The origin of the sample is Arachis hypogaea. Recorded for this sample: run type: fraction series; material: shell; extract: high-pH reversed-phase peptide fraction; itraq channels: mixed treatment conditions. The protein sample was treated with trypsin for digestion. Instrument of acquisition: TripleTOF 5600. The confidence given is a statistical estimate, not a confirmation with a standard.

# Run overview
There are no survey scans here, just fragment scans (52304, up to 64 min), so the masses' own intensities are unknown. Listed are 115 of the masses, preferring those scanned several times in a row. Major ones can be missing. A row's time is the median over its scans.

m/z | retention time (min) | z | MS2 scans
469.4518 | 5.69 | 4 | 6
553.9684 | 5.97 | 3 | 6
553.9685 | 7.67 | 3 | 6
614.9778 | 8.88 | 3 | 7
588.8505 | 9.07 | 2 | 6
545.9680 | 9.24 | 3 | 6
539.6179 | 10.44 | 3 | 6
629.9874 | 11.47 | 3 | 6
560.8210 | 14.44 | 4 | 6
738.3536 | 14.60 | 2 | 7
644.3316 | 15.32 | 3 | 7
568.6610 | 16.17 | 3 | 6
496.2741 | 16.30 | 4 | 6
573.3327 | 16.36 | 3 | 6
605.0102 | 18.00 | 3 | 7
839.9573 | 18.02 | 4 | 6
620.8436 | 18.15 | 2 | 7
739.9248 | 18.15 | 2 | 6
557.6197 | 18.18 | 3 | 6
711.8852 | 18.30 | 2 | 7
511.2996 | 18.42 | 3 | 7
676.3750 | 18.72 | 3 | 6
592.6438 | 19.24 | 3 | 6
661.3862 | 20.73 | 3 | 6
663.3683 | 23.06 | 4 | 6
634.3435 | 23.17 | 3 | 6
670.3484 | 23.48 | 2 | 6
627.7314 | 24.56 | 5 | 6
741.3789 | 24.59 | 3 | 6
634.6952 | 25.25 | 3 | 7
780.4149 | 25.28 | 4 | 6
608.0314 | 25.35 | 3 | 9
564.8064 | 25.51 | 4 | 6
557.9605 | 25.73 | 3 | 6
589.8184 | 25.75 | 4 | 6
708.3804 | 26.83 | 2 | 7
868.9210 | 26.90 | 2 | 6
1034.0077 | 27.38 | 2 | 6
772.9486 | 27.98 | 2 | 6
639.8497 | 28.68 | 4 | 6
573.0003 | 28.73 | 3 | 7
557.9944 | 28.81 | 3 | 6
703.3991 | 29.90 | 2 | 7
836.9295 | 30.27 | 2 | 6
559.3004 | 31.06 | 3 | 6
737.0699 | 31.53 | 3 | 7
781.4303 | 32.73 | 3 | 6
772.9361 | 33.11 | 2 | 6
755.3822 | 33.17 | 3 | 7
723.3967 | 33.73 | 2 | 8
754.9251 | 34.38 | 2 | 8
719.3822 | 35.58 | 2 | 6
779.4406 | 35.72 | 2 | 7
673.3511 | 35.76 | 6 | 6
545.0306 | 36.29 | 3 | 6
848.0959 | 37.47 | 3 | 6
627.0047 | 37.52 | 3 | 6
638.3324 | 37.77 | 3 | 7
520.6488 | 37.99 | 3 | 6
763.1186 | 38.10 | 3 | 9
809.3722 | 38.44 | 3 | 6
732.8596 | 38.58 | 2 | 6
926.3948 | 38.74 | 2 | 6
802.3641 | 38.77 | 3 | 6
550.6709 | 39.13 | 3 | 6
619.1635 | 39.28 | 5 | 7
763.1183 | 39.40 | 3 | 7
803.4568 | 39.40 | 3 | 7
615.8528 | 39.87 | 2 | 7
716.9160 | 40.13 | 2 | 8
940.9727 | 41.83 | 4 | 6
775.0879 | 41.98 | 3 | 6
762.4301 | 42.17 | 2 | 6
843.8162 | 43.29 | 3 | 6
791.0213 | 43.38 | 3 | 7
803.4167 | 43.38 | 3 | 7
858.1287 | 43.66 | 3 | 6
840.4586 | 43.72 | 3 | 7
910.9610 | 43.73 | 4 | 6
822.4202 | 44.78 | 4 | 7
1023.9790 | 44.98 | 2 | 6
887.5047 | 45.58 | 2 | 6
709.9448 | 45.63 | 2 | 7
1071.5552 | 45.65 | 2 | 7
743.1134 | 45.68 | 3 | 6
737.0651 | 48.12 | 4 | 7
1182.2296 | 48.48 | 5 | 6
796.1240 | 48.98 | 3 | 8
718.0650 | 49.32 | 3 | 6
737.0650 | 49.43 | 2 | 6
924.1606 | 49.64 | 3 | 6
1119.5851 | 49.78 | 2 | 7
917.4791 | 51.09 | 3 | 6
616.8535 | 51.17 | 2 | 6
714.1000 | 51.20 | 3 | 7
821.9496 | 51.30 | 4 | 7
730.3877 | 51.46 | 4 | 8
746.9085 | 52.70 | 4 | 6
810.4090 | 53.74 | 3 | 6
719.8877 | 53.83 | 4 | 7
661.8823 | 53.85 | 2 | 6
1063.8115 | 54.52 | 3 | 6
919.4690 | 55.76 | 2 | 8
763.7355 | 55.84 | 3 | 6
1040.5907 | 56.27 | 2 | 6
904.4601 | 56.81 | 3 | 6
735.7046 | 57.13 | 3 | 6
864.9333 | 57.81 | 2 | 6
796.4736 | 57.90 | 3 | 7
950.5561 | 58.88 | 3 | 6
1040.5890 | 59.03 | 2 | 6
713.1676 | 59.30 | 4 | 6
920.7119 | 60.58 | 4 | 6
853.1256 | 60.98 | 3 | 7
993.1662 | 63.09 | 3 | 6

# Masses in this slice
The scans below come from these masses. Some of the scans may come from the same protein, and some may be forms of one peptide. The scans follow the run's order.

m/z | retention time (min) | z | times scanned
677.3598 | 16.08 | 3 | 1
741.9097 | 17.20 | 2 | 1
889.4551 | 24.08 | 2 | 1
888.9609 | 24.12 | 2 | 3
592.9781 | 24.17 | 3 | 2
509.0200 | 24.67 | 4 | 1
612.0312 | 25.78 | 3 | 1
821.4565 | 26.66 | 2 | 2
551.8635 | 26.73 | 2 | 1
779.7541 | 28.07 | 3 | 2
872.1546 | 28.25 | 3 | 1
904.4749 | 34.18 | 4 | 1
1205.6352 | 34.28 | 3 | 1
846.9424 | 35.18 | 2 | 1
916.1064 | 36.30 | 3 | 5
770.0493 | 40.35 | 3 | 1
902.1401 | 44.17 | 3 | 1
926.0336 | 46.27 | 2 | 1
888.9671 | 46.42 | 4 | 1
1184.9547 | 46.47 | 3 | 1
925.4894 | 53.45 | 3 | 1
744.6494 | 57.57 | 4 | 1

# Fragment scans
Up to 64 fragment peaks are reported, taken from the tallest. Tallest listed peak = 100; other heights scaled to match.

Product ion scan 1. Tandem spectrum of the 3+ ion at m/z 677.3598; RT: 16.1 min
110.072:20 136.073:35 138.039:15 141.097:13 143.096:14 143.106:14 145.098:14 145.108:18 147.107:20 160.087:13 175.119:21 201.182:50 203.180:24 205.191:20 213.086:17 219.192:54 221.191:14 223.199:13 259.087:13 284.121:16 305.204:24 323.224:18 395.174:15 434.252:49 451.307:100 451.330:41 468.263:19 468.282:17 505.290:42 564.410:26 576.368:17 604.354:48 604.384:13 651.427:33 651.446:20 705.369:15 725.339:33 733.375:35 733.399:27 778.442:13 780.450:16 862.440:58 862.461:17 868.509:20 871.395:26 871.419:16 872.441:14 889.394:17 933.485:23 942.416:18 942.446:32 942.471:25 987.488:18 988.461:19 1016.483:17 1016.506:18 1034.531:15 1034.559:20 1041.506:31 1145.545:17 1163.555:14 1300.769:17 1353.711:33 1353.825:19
Potential peptides:
#1 [iTRAQ8plex]-EAVEEATESESLK[iTRAQ8plex] (0.99)
From: J domain-containing protein (Ahy_A02g005739, A0A445E7S0)
Identified fragments:
mz,ion
451.307,y1
862.440,b5
434.252,b1
604.354,b3
505.290,b2
651.427,y3
733.399,b4
564.410,y2
933.485,b6
1016.506,b7-H2O
576.368,a3
1145.545,b8-H2O
1034.531,b7
1163.555,b8

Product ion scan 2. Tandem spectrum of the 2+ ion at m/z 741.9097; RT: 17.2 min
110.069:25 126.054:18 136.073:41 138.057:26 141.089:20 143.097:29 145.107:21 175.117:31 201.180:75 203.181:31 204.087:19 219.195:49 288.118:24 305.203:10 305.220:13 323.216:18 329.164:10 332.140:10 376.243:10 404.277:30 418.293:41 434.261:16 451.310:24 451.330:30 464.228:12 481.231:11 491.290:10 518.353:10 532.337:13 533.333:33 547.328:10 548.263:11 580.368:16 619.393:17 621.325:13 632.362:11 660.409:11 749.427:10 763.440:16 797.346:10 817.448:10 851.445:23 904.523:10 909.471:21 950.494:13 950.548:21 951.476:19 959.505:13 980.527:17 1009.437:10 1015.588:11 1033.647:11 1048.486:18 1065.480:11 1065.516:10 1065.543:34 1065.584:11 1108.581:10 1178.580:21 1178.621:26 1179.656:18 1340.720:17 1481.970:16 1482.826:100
Potential peptides:
#1 [iTRAQ8plex]-IDVNYAGAVTR (0.99)
From: EF-hand domain-containing protein (Ahy_B09g097843, A0A444XQJ0)
Identified fragments:
mz,ion
136.073,Y immonium
418.293,b1
1065.543,y10
175.117,y1
851.445,y8
1048.486,y10-NH3
980.527,b6
950.494,y9
1108.581,b8

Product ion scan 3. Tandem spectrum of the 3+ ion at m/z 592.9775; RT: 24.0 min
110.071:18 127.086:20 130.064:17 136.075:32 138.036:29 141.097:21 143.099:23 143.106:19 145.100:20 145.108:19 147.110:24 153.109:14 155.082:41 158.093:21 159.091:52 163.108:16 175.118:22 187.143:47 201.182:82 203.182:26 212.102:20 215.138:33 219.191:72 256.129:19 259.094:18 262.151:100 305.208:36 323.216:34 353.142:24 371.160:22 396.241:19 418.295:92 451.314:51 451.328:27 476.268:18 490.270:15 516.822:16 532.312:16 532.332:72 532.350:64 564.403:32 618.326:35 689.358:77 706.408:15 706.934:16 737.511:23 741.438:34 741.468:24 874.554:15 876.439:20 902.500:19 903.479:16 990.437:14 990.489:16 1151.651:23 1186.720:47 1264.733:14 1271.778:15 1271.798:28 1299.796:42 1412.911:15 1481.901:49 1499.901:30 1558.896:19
Potential peptides:
#1 [iTRAQ8plex]-LNPGTDWAQIDSR (0.99)
From: U3 small nucleolar RNA-associated protein 18 homolog (Ahy_A07g033345, A0A445C8Z0)
Identified fragments:
mz,ion
262.151,y2
418.295,b1
689.358,y6
532.332,b2
159.091,W immonium
618.326,y5
175.118,y1
158.093,y1-NH3
902.500,b6
256.129,int(PGT)
490.270,y4

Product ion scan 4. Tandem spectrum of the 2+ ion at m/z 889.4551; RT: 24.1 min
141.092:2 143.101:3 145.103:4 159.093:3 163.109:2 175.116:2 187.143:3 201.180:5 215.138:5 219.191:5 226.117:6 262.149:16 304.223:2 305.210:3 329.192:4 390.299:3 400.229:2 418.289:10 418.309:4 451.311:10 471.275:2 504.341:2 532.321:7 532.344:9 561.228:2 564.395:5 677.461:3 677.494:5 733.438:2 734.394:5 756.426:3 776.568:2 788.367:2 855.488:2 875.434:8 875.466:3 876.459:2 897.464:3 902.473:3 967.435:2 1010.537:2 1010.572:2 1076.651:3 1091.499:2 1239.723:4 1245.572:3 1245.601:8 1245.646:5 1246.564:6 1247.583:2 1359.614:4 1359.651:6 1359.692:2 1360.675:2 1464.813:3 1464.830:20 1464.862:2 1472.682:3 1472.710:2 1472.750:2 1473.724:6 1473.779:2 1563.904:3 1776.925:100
Potential peptides:
#1 [iTRAQ8plex]-LNPGTDWAQIDSR at M+1 (0.99)
From: U3 small nucleolar RNA-associated protein 18 homolog (Ahy_A07g033345, A0A445C8Z0)
Identified fragments:
mz,ion
262.149,y2
418.289,b1
532.344,b2
875.434,y7
1359.614,y12
902.473,b6
1245.572,y11
305.210,tag ion
390.299,a1
159.093,W immonium
175.116,y1
1091.499,y9
504.341,a2

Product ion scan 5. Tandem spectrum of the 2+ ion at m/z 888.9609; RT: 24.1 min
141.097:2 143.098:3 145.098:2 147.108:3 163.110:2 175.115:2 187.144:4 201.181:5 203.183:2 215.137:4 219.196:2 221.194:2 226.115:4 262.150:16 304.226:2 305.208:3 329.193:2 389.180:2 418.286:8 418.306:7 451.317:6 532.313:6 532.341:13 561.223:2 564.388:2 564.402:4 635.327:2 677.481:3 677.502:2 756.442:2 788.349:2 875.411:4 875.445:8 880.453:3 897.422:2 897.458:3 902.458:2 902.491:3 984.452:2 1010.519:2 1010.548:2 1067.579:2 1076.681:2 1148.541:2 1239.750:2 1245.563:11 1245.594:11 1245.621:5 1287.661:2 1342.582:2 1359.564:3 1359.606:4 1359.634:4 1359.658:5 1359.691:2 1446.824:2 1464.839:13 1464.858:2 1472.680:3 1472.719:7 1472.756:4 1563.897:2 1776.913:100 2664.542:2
Same neutral mass as scan 3, in a different charge state and at about the same time. Recurring here: that scan's b2, b6 and y2.
Potential peptides:
#1 [iTRAQ8plex]-LNPGTDWAQIDSR (0.99)
From: U3 small nucleolar RNA-associated protein 18 homolog (Ahy_A07g033345, A0A445C8Z0)
Identified fragments:
mz,ion
262.150,y2
532.341,b2
1245.594,y11
875.445,y7
1359.634,y12
902.491,b6
880.453,prec-NH3^2
1287.661,b9
1342.582,y12-NH3
1148.541,y10

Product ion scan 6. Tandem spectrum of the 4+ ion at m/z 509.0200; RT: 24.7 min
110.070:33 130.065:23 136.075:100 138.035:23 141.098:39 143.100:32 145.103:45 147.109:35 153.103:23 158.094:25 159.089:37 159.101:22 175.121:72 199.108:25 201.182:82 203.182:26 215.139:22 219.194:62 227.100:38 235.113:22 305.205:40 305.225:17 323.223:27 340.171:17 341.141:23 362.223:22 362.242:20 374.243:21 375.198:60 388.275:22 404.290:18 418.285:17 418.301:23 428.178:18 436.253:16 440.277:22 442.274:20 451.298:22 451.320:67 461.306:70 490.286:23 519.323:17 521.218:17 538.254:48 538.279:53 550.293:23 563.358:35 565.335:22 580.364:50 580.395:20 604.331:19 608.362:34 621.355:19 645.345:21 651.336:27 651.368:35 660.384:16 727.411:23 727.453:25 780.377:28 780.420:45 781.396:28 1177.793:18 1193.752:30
Potential peptides:
#1 FK[iTRAQ8plex]FPENSVELYAER (0.90)
From: 40S ribosomal protein S3 (Ahy_A01g001693, A0A0A6ZDX8)
Identified fragments:
mz,ion
136.075,Y immonium
175.121,y1
375.198,y3
580.364,b2
538.254,y4
563.358,b2-NH3
780.377,y6
651.336,y5
727.453,b3
158.094,y1-NH3
341.141,int(PEN)

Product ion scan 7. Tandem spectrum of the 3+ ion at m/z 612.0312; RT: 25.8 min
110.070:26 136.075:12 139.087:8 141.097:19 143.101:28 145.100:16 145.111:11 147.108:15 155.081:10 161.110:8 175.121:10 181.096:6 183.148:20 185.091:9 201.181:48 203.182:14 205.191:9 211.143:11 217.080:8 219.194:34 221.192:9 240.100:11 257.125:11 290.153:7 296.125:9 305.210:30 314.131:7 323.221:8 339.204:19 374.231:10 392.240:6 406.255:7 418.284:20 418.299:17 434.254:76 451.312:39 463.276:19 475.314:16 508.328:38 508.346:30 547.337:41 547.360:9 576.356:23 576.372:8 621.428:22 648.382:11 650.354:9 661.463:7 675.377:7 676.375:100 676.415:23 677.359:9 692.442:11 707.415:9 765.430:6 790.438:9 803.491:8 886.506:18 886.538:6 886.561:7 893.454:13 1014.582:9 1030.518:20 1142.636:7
Potential peptides:
#1 [iTRAQ8plex]-EIEPLQQALGK[iTRAQ8plex] (0.99)
From: Proton pump-interactor (Ahy_B08g092608, A0A444Y454)
Identified fragments:
mz,ion
676.375,b3
434.254,b1
547.337,b2
451.312,y1
508.346,y2
305.210,tag ion
621.428,y3
339.204,int(PLQ)
886.506,b5
648.382,a3
1014.582,b6
803.491,y5-NH3
1142.636,b7
406.255,a1

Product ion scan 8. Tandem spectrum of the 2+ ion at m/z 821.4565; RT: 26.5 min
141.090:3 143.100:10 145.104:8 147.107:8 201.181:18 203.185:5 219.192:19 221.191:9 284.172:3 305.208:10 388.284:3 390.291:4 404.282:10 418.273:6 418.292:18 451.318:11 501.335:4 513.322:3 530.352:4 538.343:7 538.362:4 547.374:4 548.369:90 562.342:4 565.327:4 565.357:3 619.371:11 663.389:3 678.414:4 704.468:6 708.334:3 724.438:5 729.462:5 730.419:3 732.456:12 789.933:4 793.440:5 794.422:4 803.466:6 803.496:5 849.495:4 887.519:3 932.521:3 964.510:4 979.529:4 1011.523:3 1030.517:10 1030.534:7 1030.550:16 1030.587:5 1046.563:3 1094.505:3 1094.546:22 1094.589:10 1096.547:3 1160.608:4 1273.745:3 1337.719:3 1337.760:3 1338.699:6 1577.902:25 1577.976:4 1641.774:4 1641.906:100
Potential peptides:
#1 [iTRAQ8plex]-IM[Oxidation]LDWDPK[iTRAQ8plex] (0.99)
From: 40S ribosomal protein S3 (Ahy_A01g001693, A0A0A6ZDX8)
Identified fragments:
mz,ion
1641.906,prec
548.369,y2
1094.546,b6
418.292,b1
1030.550,b6-CH4SO
451.318,y1
793.440,b4
565.327,b2
501.335,b2-CH4SO
979.529,b5
964.510,y5
678.414,b3
663.389,y3

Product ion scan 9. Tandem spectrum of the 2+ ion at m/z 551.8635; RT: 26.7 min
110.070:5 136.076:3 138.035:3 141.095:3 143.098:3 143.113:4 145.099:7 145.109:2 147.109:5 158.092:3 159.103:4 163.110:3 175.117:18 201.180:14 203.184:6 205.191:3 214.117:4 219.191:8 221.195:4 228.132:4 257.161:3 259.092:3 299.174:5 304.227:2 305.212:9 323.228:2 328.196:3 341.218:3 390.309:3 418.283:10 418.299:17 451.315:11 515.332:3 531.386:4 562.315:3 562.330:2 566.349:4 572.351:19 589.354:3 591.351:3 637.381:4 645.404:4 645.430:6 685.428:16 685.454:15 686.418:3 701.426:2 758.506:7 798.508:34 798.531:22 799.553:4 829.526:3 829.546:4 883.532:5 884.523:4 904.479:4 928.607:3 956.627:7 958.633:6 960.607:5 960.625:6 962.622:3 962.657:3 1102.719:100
Potential peptides:
#1 [iTRAQ8plex]-LLGGLAVR (0.99)
From: 40S ribosomal protein S3 (Ahy_A01g001693, A0A0A6ZDX8)
Identified fragments:
mz,ion
1102.719,prec
572.351,y6
175.117,y1
418.299,b1
685.428,y7
305.212,tag ion
758.506,b5
645.430,b4
299.174,int(GGLA)
829.546,b6
531.386,b2
158.092,y1-NH3
390.309,a1
928.607,b7
257.161,y2-NH3
341.218,int(LGGL)
328.196,y3-NH3
515.332,y5

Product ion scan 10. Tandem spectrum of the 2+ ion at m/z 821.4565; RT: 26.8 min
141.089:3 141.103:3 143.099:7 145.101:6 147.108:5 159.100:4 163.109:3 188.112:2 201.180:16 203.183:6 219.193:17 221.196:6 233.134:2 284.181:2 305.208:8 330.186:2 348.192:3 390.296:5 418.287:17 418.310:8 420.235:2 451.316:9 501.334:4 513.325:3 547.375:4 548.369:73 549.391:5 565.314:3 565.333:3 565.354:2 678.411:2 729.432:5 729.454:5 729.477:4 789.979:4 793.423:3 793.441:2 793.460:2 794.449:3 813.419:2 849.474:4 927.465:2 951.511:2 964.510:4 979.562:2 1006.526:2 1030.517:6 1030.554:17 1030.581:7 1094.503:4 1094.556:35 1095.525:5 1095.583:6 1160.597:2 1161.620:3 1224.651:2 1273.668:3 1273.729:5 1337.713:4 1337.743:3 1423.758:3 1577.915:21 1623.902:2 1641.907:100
Same precursor as scan 8 and at about the same time. Shared peaks include that scan's b2, b3, b4, b6, y1, y2 and y5.
Potential peptides:
#1 [iTRAQ8plex]-IM[Oxidation]LDWDPK[iTRAQ8plex] (0.98)
From: 40S ribosomal protein S3 (Ahy_A01g001693, A0A0A6ZDX8)
Identified fragments:
mz,ion
1641.907,prec
548.369,y2
1094.556,b6
1030.554,b6-CH4SO
451.316,y1
390.296,a1
501.334,b2-CH4SO
849.474,y4
964.510,y5
565.333,b2
678.411,b3
793.441,b4

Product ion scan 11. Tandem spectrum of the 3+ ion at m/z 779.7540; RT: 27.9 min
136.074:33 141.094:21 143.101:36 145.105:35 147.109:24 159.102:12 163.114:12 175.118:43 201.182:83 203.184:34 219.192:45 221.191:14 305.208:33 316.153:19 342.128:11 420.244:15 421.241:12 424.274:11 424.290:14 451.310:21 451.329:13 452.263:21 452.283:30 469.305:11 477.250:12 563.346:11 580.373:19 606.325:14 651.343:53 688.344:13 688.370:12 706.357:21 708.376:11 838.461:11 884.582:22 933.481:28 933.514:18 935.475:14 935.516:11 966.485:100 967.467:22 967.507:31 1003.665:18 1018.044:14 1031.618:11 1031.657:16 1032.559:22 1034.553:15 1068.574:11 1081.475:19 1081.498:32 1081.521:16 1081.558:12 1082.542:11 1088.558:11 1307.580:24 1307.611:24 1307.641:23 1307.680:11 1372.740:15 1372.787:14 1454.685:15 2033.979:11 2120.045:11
Compared with scan 6, this peptide measures about 304.19 Da heavier. Recurring here: scan 6's y1 and y5. Moved by the same mass: that scan's b3 to 1031.657.
Potential peptides:
#1 [iTRAQ8plex]-FK[iTRAQ8plex]FPENSVELYAER (0.90)
From: 40S ribosomal protein S3 (Ahy_A01g001693, A0A0A6ZDX8)
Identified fragments:
mz,ion
966.485,y8
651.343,y5
175.118,y1
136.074,Y immonium
452.283,b1
884.582,b2
1003.665,a3
1031.657,b3
424.290,a1

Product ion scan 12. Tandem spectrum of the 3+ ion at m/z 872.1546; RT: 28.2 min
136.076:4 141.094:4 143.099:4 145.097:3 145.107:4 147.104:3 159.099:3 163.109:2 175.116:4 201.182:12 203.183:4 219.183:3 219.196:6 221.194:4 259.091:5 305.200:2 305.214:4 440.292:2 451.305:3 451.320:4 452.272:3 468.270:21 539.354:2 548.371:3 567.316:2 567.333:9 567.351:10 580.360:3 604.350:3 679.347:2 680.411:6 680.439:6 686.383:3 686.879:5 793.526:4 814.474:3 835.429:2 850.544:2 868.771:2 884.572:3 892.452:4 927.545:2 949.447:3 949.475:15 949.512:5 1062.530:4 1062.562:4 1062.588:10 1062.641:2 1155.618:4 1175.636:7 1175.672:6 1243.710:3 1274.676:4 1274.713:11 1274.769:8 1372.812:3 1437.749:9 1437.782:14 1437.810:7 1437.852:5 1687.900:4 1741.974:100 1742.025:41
Potential peptides:
#1 [iTRAQ8plex]-FK[iTRAQ8plex]FPEN[Deamidated]SVELYAEK[iTRAQ8plex] (0.55)
From: a variant or close relative of 40S ribosomal protein S3 (Ahy_A01g001693, A0A0A6ZDX8), if the peptide is right
Identified fragments:
mz,ion
686.879,b6^2
1687.900,b9
451.320,y1
136.076,Y immonium
884.572,b2
814.474,y4
452.272,b1
580.360,y2
679.347,y9^2
927.545,y5

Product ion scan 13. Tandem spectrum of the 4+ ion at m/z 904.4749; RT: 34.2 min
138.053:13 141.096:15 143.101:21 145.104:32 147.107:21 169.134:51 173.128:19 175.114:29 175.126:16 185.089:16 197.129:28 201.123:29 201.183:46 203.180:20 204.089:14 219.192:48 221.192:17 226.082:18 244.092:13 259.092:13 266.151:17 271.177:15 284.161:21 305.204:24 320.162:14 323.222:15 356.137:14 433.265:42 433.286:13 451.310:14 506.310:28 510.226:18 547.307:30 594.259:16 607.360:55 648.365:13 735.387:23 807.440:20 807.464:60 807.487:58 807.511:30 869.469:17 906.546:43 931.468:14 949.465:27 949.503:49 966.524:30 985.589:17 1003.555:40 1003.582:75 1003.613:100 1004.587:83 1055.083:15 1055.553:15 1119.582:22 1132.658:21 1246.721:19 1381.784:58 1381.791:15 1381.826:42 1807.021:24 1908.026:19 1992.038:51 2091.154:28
Potential peptides:
#1 [iTRAQ8plex]-QNTSVDK[iTRAQ8plex]PEEATTVEMNEPVSLTFALR (0.99)
From: DNA sliding clamp PCNA (Ahy_A01g004467, A0A445EW63)
Identified fragments:
mz,ion
1004.587,y9 M+1
1003.582,y9
807.464,y7
607.360,y5
1992.038,b13-H2O
949.503,b6
906.546,y8
433.265,b1
547.307,b2
506.310,y4
2091.154,b14-H2O
735.387,b4
1119.582,b15^2
284.161,int(PVS)
1132.658,y10
266.151,int(PVS-H2O)
985.589,y9-H2O
271.177,y2-NH3
1055.083,b14^2
1381.791,b7
931.468,b6-H2O
320.162,int(TFA)
648.365,b3

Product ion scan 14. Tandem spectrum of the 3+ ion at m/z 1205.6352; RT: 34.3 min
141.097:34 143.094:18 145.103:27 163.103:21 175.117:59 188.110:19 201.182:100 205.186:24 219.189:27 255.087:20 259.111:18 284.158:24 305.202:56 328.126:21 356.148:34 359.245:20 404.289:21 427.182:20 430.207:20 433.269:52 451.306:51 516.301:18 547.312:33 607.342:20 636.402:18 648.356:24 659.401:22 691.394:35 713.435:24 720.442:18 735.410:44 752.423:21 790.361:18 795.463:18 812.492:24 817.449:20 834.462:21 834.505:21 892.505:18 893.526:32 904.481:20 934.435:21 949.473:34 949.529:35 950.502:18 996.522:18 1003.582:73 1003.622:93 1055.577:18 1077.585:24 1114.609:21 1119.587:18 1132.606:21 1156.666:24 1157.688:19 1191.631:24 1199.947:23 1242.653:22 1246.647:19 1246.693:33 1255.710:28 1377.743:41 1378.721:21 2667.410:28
Same neutral mass as scan 13, at another charge and at about the same time. Shared peaks include scan 13's b1, b2, b3, b15^2 and y9.
Potential peptides:
#1 [iTRAQ8plex]-QNTSVDK[iTRAQ8plex]PEEATTVEMNEPVSLTFALR (0.99)
From: DNA sliding clamp PCNA (Ahy_A01g004467, A0A445EW63)
Identified fragments:
mz,ion
1003.582,y9
175.117,y1
433.269,b1
1377.743,y12
691.394,b7^2
949.473,b6
1246.693,y11
547.312,b2
284.158,int(PVS)
648.356,b3
1199.947,prec-NH3^3
659.401,int(K[iTRAQ8plex]PE)
1114.609,y10-H2O
834.462,b5
427.182,int(PEEA)
904.481,b11^2
359.245,y3
817.449,b5-NH3
1119.587,b15^2
996.522,b13-H2O^2
720.442,y6

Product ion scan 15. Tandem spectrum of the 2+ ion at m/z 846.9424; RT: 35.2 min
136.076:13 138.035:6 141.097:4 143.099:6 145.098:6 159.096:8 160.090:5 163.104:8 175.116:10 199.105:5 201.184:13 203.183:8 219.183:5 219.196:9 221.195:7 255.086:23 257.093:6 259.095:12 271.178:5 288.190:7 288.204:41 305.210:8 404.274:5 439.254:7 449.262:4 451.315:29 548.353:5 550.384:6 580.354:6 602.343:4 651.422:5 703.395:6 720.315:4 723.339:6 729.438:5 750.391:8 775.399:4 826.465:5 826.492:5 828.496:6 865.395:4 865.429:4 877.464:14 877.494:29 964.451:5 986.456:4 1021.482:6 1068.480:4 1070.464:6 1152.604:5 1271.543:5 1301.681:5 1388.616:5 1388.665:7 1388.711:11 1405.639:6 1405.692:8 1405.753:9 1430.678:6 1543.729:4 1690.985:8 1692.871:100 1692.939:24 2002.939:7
Potential peptides:
#1 [iTRAQ8plex]-SGWDDVGGLVDIR (0.90)
From: Peroxisomal ATPase PEX1 (Ahy_B04g070539, A0A444ZHH2)
Identified fragments:
mz,ion
1692.871,prec
288.204,y2
175.116,y1
305.210,tag ion
1405.692,b11
828.496,y8
1021.482,b7
729.438,y7
964.451,b6
271.178,y2-NH3
865.395,b5
449.262,b2

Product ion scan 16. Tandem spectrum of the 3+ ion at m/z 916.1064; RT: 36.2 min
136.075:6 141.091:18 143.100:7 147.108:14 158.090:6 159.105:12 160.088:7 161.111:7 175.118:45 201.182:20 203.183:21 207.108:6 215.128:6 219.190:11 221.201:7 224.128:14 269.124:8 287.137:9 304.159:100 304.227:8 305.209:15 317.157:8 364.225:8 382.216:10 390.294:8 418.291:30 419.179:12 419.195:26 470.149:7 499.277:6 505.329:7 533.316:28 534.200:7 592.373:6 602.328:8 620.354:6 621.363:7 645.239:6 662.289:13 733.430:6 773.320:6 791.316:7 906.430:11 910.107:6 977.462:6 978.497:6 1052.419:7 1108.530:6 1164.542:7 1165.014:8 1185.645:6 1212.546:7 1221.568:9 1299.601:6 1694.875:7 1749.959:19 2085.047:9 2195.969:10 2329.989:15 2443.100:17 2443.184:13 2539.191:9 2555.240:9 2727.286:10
Potential peptides: not identified

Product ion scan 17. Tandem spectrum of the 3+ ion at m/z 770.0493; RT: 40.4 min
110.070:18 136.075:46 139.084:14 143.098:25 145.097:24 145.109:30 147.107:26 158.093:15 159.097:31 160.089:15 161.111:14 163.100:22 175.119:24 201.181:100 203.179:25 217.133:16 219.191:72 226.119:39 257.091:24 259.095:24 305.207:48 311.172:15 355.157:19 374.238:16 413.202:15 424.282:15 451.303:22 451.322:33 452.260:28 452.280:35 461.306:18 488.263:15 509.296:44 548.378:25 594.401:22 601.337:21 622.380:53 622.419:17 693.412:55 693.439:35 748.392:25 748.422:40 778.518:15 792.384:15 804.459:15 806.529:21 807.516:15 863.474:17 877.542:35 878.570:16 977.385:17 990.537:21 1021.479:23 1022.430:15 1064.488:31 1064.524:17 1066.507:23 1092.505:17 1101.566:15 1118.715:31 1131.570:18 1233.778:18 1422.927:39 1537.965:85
Potential peptides: no peptide assigned

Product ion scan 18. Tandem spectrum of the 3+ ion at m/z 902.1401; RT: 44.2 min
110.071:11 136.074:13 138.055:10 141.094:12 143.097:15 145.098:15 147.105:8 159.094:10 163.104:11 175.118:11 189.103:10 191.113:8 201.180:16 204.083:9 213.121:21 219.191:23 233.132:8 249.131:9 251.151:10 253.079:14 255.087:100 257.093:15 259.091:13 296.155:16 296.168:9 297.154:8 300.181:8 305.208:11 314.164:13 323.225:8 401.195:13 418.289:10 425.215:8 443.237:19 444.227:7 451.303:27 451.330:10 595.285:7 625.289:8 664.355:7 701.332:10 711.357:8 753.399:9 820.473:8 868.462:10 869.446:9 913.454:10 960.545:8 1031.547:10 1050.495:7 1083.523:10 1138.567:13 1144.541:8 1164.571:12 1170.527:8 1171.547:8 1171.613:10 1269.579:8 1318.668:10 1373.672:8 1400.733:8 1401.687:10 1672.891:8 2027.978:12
Potential peptides:
#1 [iTRAQ8plex]-NEMLRDDLSLPFHRDC[Carbamidomethyl]LIR (0.25)
#2 [iTRAQ8plex]-LMDIDSEHLGIPEAEYQAIVR at M+1 (0.20)
More than one peptide fits the precursor and some of the fragments.
Identified fragments, taking the likeliest candidate:
mz,ion
110.071,H immonium
175.118,y1
868.462,b12^2

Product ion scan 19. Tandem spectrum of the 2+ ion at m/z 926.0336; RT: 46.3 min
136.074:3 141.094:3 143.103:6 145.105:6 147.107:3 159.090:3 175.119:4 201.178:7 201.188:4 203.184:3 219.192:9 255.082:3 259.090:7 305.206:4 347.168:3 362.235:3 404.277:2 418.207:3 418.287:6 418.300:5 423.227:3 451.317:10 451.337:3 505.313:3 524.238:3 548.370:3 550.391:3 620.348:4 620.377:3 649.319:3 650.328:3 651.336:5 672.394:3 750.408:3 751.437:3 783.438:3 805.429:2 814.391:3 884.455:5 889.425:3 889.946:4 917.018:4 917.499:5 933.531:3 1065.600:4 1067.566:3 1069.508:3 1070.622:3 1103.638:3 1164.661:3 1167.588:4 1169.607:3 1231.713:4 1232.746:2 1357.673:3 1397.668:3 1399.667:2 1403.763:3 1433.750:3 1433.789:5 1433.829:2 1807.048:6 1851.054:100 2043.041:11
Potential peptides:
#1 [iTRAQ8plex]-LSDQGLFVVNLVSR (0.85)
From: Methyltransferase type 11 domain-containing protein (Ahy_B03g061751, A0A444ZRW1)
Identified fragments:
mz,ion
1433.789,y13
418.300,b1
620.348,b3
175.119,y1
1065.600,b7
917.018,prec-H2O^2
1231.713,y11
1164.661,b8
1103.638,y10
805.429,b5

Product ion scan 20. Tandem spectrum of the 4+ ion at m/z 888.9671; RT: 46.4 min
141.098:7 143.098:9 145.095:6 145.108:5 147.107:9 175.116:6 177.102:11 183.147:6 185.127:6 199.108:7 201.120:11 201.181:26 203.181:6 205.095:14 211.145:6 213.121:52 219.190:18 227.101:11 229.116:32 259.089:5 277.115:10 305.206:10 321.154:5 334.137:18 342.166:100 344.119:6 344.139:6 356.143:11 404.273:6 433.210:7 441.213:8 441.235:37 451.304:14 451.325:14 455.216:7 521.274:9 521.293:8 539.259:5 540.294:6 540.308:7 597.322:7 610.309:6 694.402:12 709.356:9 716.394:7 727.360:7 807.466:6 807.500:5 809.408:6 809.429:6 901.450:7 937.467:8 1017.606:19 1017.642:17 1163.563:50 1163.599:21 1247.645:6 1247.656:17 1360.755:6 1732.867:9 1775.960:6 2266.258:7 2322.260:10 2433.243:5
Potential peptides:
#1 [Acetyl]-AVEVVGFEMVQGPMDTGAEGGK[iTRAQ8plex]PILNEK[iTRAQ8plex] (0.90)
From: Proton pump-interactor (Ahy_B08g092608, A0A444Y454)
Identified fragments:
mz,ion
342.166,b3
213.121,b2
441.235,b4
1017.642,y6
451.325,y1
694.402,y3
2322.260,y17
433.210,int(VGFE)
540.308,b5
597.322,b6
185.127,a2
807.500,y4
2433.243,y18-NH3

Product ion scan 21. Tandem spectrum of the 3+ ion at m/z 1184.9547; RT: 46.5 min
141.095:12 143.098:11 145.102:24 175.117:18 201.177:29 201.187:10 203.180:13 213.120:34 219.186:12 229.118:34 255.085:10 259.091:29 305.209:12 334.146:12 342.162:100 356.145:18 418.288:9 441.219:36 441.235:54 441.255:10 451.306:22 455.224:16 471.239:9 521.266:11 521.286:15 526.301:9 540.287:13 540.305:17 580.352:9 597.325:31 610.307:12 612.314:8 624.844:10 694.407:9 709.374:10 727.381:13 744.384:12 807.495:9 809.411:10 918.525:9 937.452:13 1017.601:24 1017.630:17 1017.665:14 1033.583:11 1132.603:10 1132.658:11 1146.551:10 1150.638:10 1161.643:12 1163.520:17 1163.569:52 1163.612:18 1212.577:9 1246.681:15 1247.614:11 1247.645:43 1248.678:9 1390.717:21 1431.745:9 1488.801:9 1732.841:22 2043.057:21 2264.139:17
The same neutral mass as scan 20, in a different charge state and at about the same time. The peaks in common include scan 20's b2, b3, b4, b5, b6, y3, y4 and y6.
Potential peptides:
#1 [Acetyl]-AVEVVGFEMVQGPMDTGAEGGK[iTRAQ8plex]PILNEK[iTRAQ8plex] (0.90)
From: Proton pump-interactor (Ahy_B08g092608, A0A444Y454)
Identified fragments:
mz,ion
342.162,b3
441.235,b4
213.120,b2
597.325,b6
540.305,b5
1017.630,y6
1161.643,y17^2
744.384,b7
694.407,y3
580.352,y2
807.495,y4

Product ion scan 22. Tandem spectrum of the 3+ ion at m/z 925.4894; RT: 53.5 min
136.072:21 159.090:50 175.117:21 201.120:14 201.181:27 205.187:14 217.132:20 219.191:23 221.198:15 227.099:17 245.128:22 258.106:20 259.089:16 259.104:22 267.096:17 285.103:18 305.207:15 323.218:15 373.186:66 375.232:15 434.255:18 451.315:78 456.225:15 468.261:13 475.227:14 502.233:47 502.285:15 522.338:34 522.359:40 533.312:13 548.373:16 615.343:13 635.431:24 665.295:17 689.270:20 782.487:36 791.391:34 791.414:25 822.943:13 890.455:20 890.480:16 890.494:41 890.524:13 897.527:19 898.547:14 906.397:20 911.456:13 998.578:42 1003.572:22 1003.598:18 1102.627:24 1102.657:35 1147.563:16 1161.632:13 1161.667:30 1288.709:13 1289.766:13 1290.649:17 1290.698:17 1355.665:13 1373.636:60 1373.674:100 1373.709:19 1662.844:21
Potential peptides:
#1 [iTRAQ8plex]-EVGSGGVIVWLPEQLDTAEDSLR (0.99)
From: Uncharacterized protein (Ahy_B06g080629, A0A444YIJ8)
Identified fragments:
mz,ion
1373.636,y12
159.090,W immonium
890.494,b7
791.391,y7
791.414,b6
1102.627,b9
1003.572,b8
259.104,int(GSGG)
175.117,y1
906.397,y8
434.255,b1
1147.563,y10
375.232,y3
1288.709,b10
1355.665,y12-H2O
533.312,b2

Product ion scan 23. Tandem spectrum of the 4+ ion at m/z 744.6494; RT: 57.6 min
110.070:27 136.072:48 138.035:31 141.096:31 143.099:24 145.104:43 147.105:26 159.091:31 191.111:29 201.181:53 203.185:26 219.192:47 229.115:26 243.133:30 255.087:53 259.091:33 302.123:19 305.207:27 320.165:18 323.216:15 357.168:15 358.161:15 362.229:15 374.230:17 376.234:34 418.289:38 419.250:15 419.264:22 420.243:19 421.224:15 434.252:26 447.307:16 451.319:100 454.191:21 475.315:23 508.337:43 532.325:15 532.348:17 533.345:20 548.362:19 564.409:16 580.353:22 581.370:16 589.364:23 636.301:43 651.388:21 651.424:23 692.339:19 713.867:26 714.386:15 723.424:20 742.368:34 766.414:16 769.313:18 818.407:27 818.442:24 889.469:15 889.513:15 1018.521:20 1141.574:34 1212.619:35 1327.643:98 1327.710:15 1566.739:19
Potential peptides: none found

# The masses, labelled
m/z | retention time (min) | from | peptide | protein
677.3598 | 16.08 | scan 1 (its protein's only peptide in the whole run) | [iTRAQ8plex]-EAVEEATESESLK[iTRAQ8plex] | J domain-containing protein (A0A445E7S0) (rests on one peptide)
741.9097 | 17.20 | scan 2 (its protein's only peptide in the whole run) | [iTRAQ8plex]-IDVNYAGAVTR | EF-hand domain-containing protein (A0A444XQJ0) (rests on one peptide)
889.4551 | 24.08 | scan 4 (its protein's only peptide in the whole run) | [iTRAQ8plex]-LNPGTDWAQIDSR at M+1 | U3 small nucleolar RNA-associated protein 18 homolog (A0A445C8Z0) (rests on one peptide)
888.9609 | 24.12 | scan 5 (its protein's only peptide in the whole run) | [iTRAQ8plex]-LNPGTDWAQIDSR | U3 small nucleolar RNA-associated protein 18 homolog (A0A445C8Z0) (rests on one peptide)
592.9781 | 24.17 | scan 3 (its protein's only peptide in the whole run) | [iTRAQ8plex]-LNPGTDWAQIDSR | U3 small nucleolar RNA-associated protein 18 homolog (A0A445C8Z0) (rests on one peptide)
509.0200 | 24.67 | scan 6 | FK[iTRAQ8plex]FPENSVELYAER | 40S ribosomal protein S3 (A0A0A6ZDX8)
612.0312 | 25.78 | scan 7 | [iTRAQ8plex]-EIEPLQQALGK[iTRAQ8plex] | Proton pump-interactor (A0A444Y454)
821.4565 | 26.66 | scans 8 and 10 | [iTRAQ8plex]-IM[Oxidation]LDWDPK[iTRAQ8plex] | 40S ribosomal protein S3 (A0A0A6ZDX8)
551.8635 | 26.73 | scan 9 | [iTRAQ8plex]-LLGGLAVR | 40S ribosomal protein S3 (A0A0A6ZDX8)
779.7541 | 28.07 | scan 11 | [iTRAQ8plex]-FK[iTRAQ8plex]FPENSVELYAER | 40S ribosomal protein S3 (A0A0A6ZDX8)
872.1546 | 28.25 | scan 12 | [iTRAQ8plex]-FK[iTRAQ8plex]FPEN[Deamidated]SVELYAEK[iTRAQ8plex] (uncertain) | a variant or close relative of 40S ribosomal protein S3 (A0A0A6ZDX8), if the peptide is right
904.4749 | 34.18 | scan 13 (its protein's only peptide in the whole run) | [iTRAQ8plex]-QNTSVDK[iTRAQ8plex]PEEATTVEMNEPVSLTFALR | DNA sliding clamp PCNA (A0A445EW63) (rests on one peptide)
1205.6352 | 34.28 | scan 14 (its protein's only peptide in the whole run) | [iTRAQ8plex]-QNTSVDK[iTRAQ8plex]PEEATTVEMNEPVSLTFALR | DNA sliding clamp PCNA (A0A445EW63) (rests on one peptide)
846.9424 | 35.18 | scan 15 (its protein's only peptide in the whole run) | [iTRAQ8plex]-SGWDDVGGLVDIR | Peroxisomal ATPase PEX1 (A0A444ZHH2) (rests on one peptide)
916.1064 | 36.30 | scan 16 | unlabelled | -
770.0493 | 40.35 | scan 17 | unlabelled | -
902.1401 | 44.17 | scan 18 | [iTRAQ8plex]-NEMLRDDLSLPFHRDC[Carbamidomethyl]LIR (only a guess) | -
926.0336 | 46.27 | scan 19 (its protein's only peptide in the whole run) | [iTRAQ8plex]-LSDQGLFVVNLVSR | Methyltransferase type 11 domain-containing protein (A0A444ZRW1) (rests on one peptide)
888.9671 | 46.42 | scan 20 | [Acetyl]-AVEVVGFEMVQGPMDTGAEGGK[iTRAQ8plex]PILNEK[iTRAQ8plex] | Proton pump-interactor (A0A444Y454)
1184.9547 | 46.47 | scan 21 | [Acetyl]-AVEVVGFEMVQGPMDTGAEGGK[iTRAQ8plex]PILNEK[iTRAQ8plex] | Proton pump-interactor (A0A444Y454)
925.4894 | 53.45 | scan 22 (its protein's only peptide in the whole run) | [iTRAQ8plex]-EVGSGGVIVWLPEQLDTAEDSLR | Uncharacterized protein (A0A444YIJ8) (rests on one peptide)
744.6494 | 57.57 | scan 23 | unlabelled | -

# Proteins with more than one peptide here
- Scans 6, 8, 9, 10 and 11: 3 peptides of 40S ribosomal protein S3 (Ahy_A01g001693, A0A0A6ZDX8). These scans cover residues 78-91, 110-117 and 189-196 of its 244 residues. Scan 12 may belong here too.
- Scans 7, 20 and 21: 2 peptides of Proton pump-interactor (Ahy_B08g092608, A0A444Y454). These scans cover residues 2-29 and 153-163 of its 654 residues.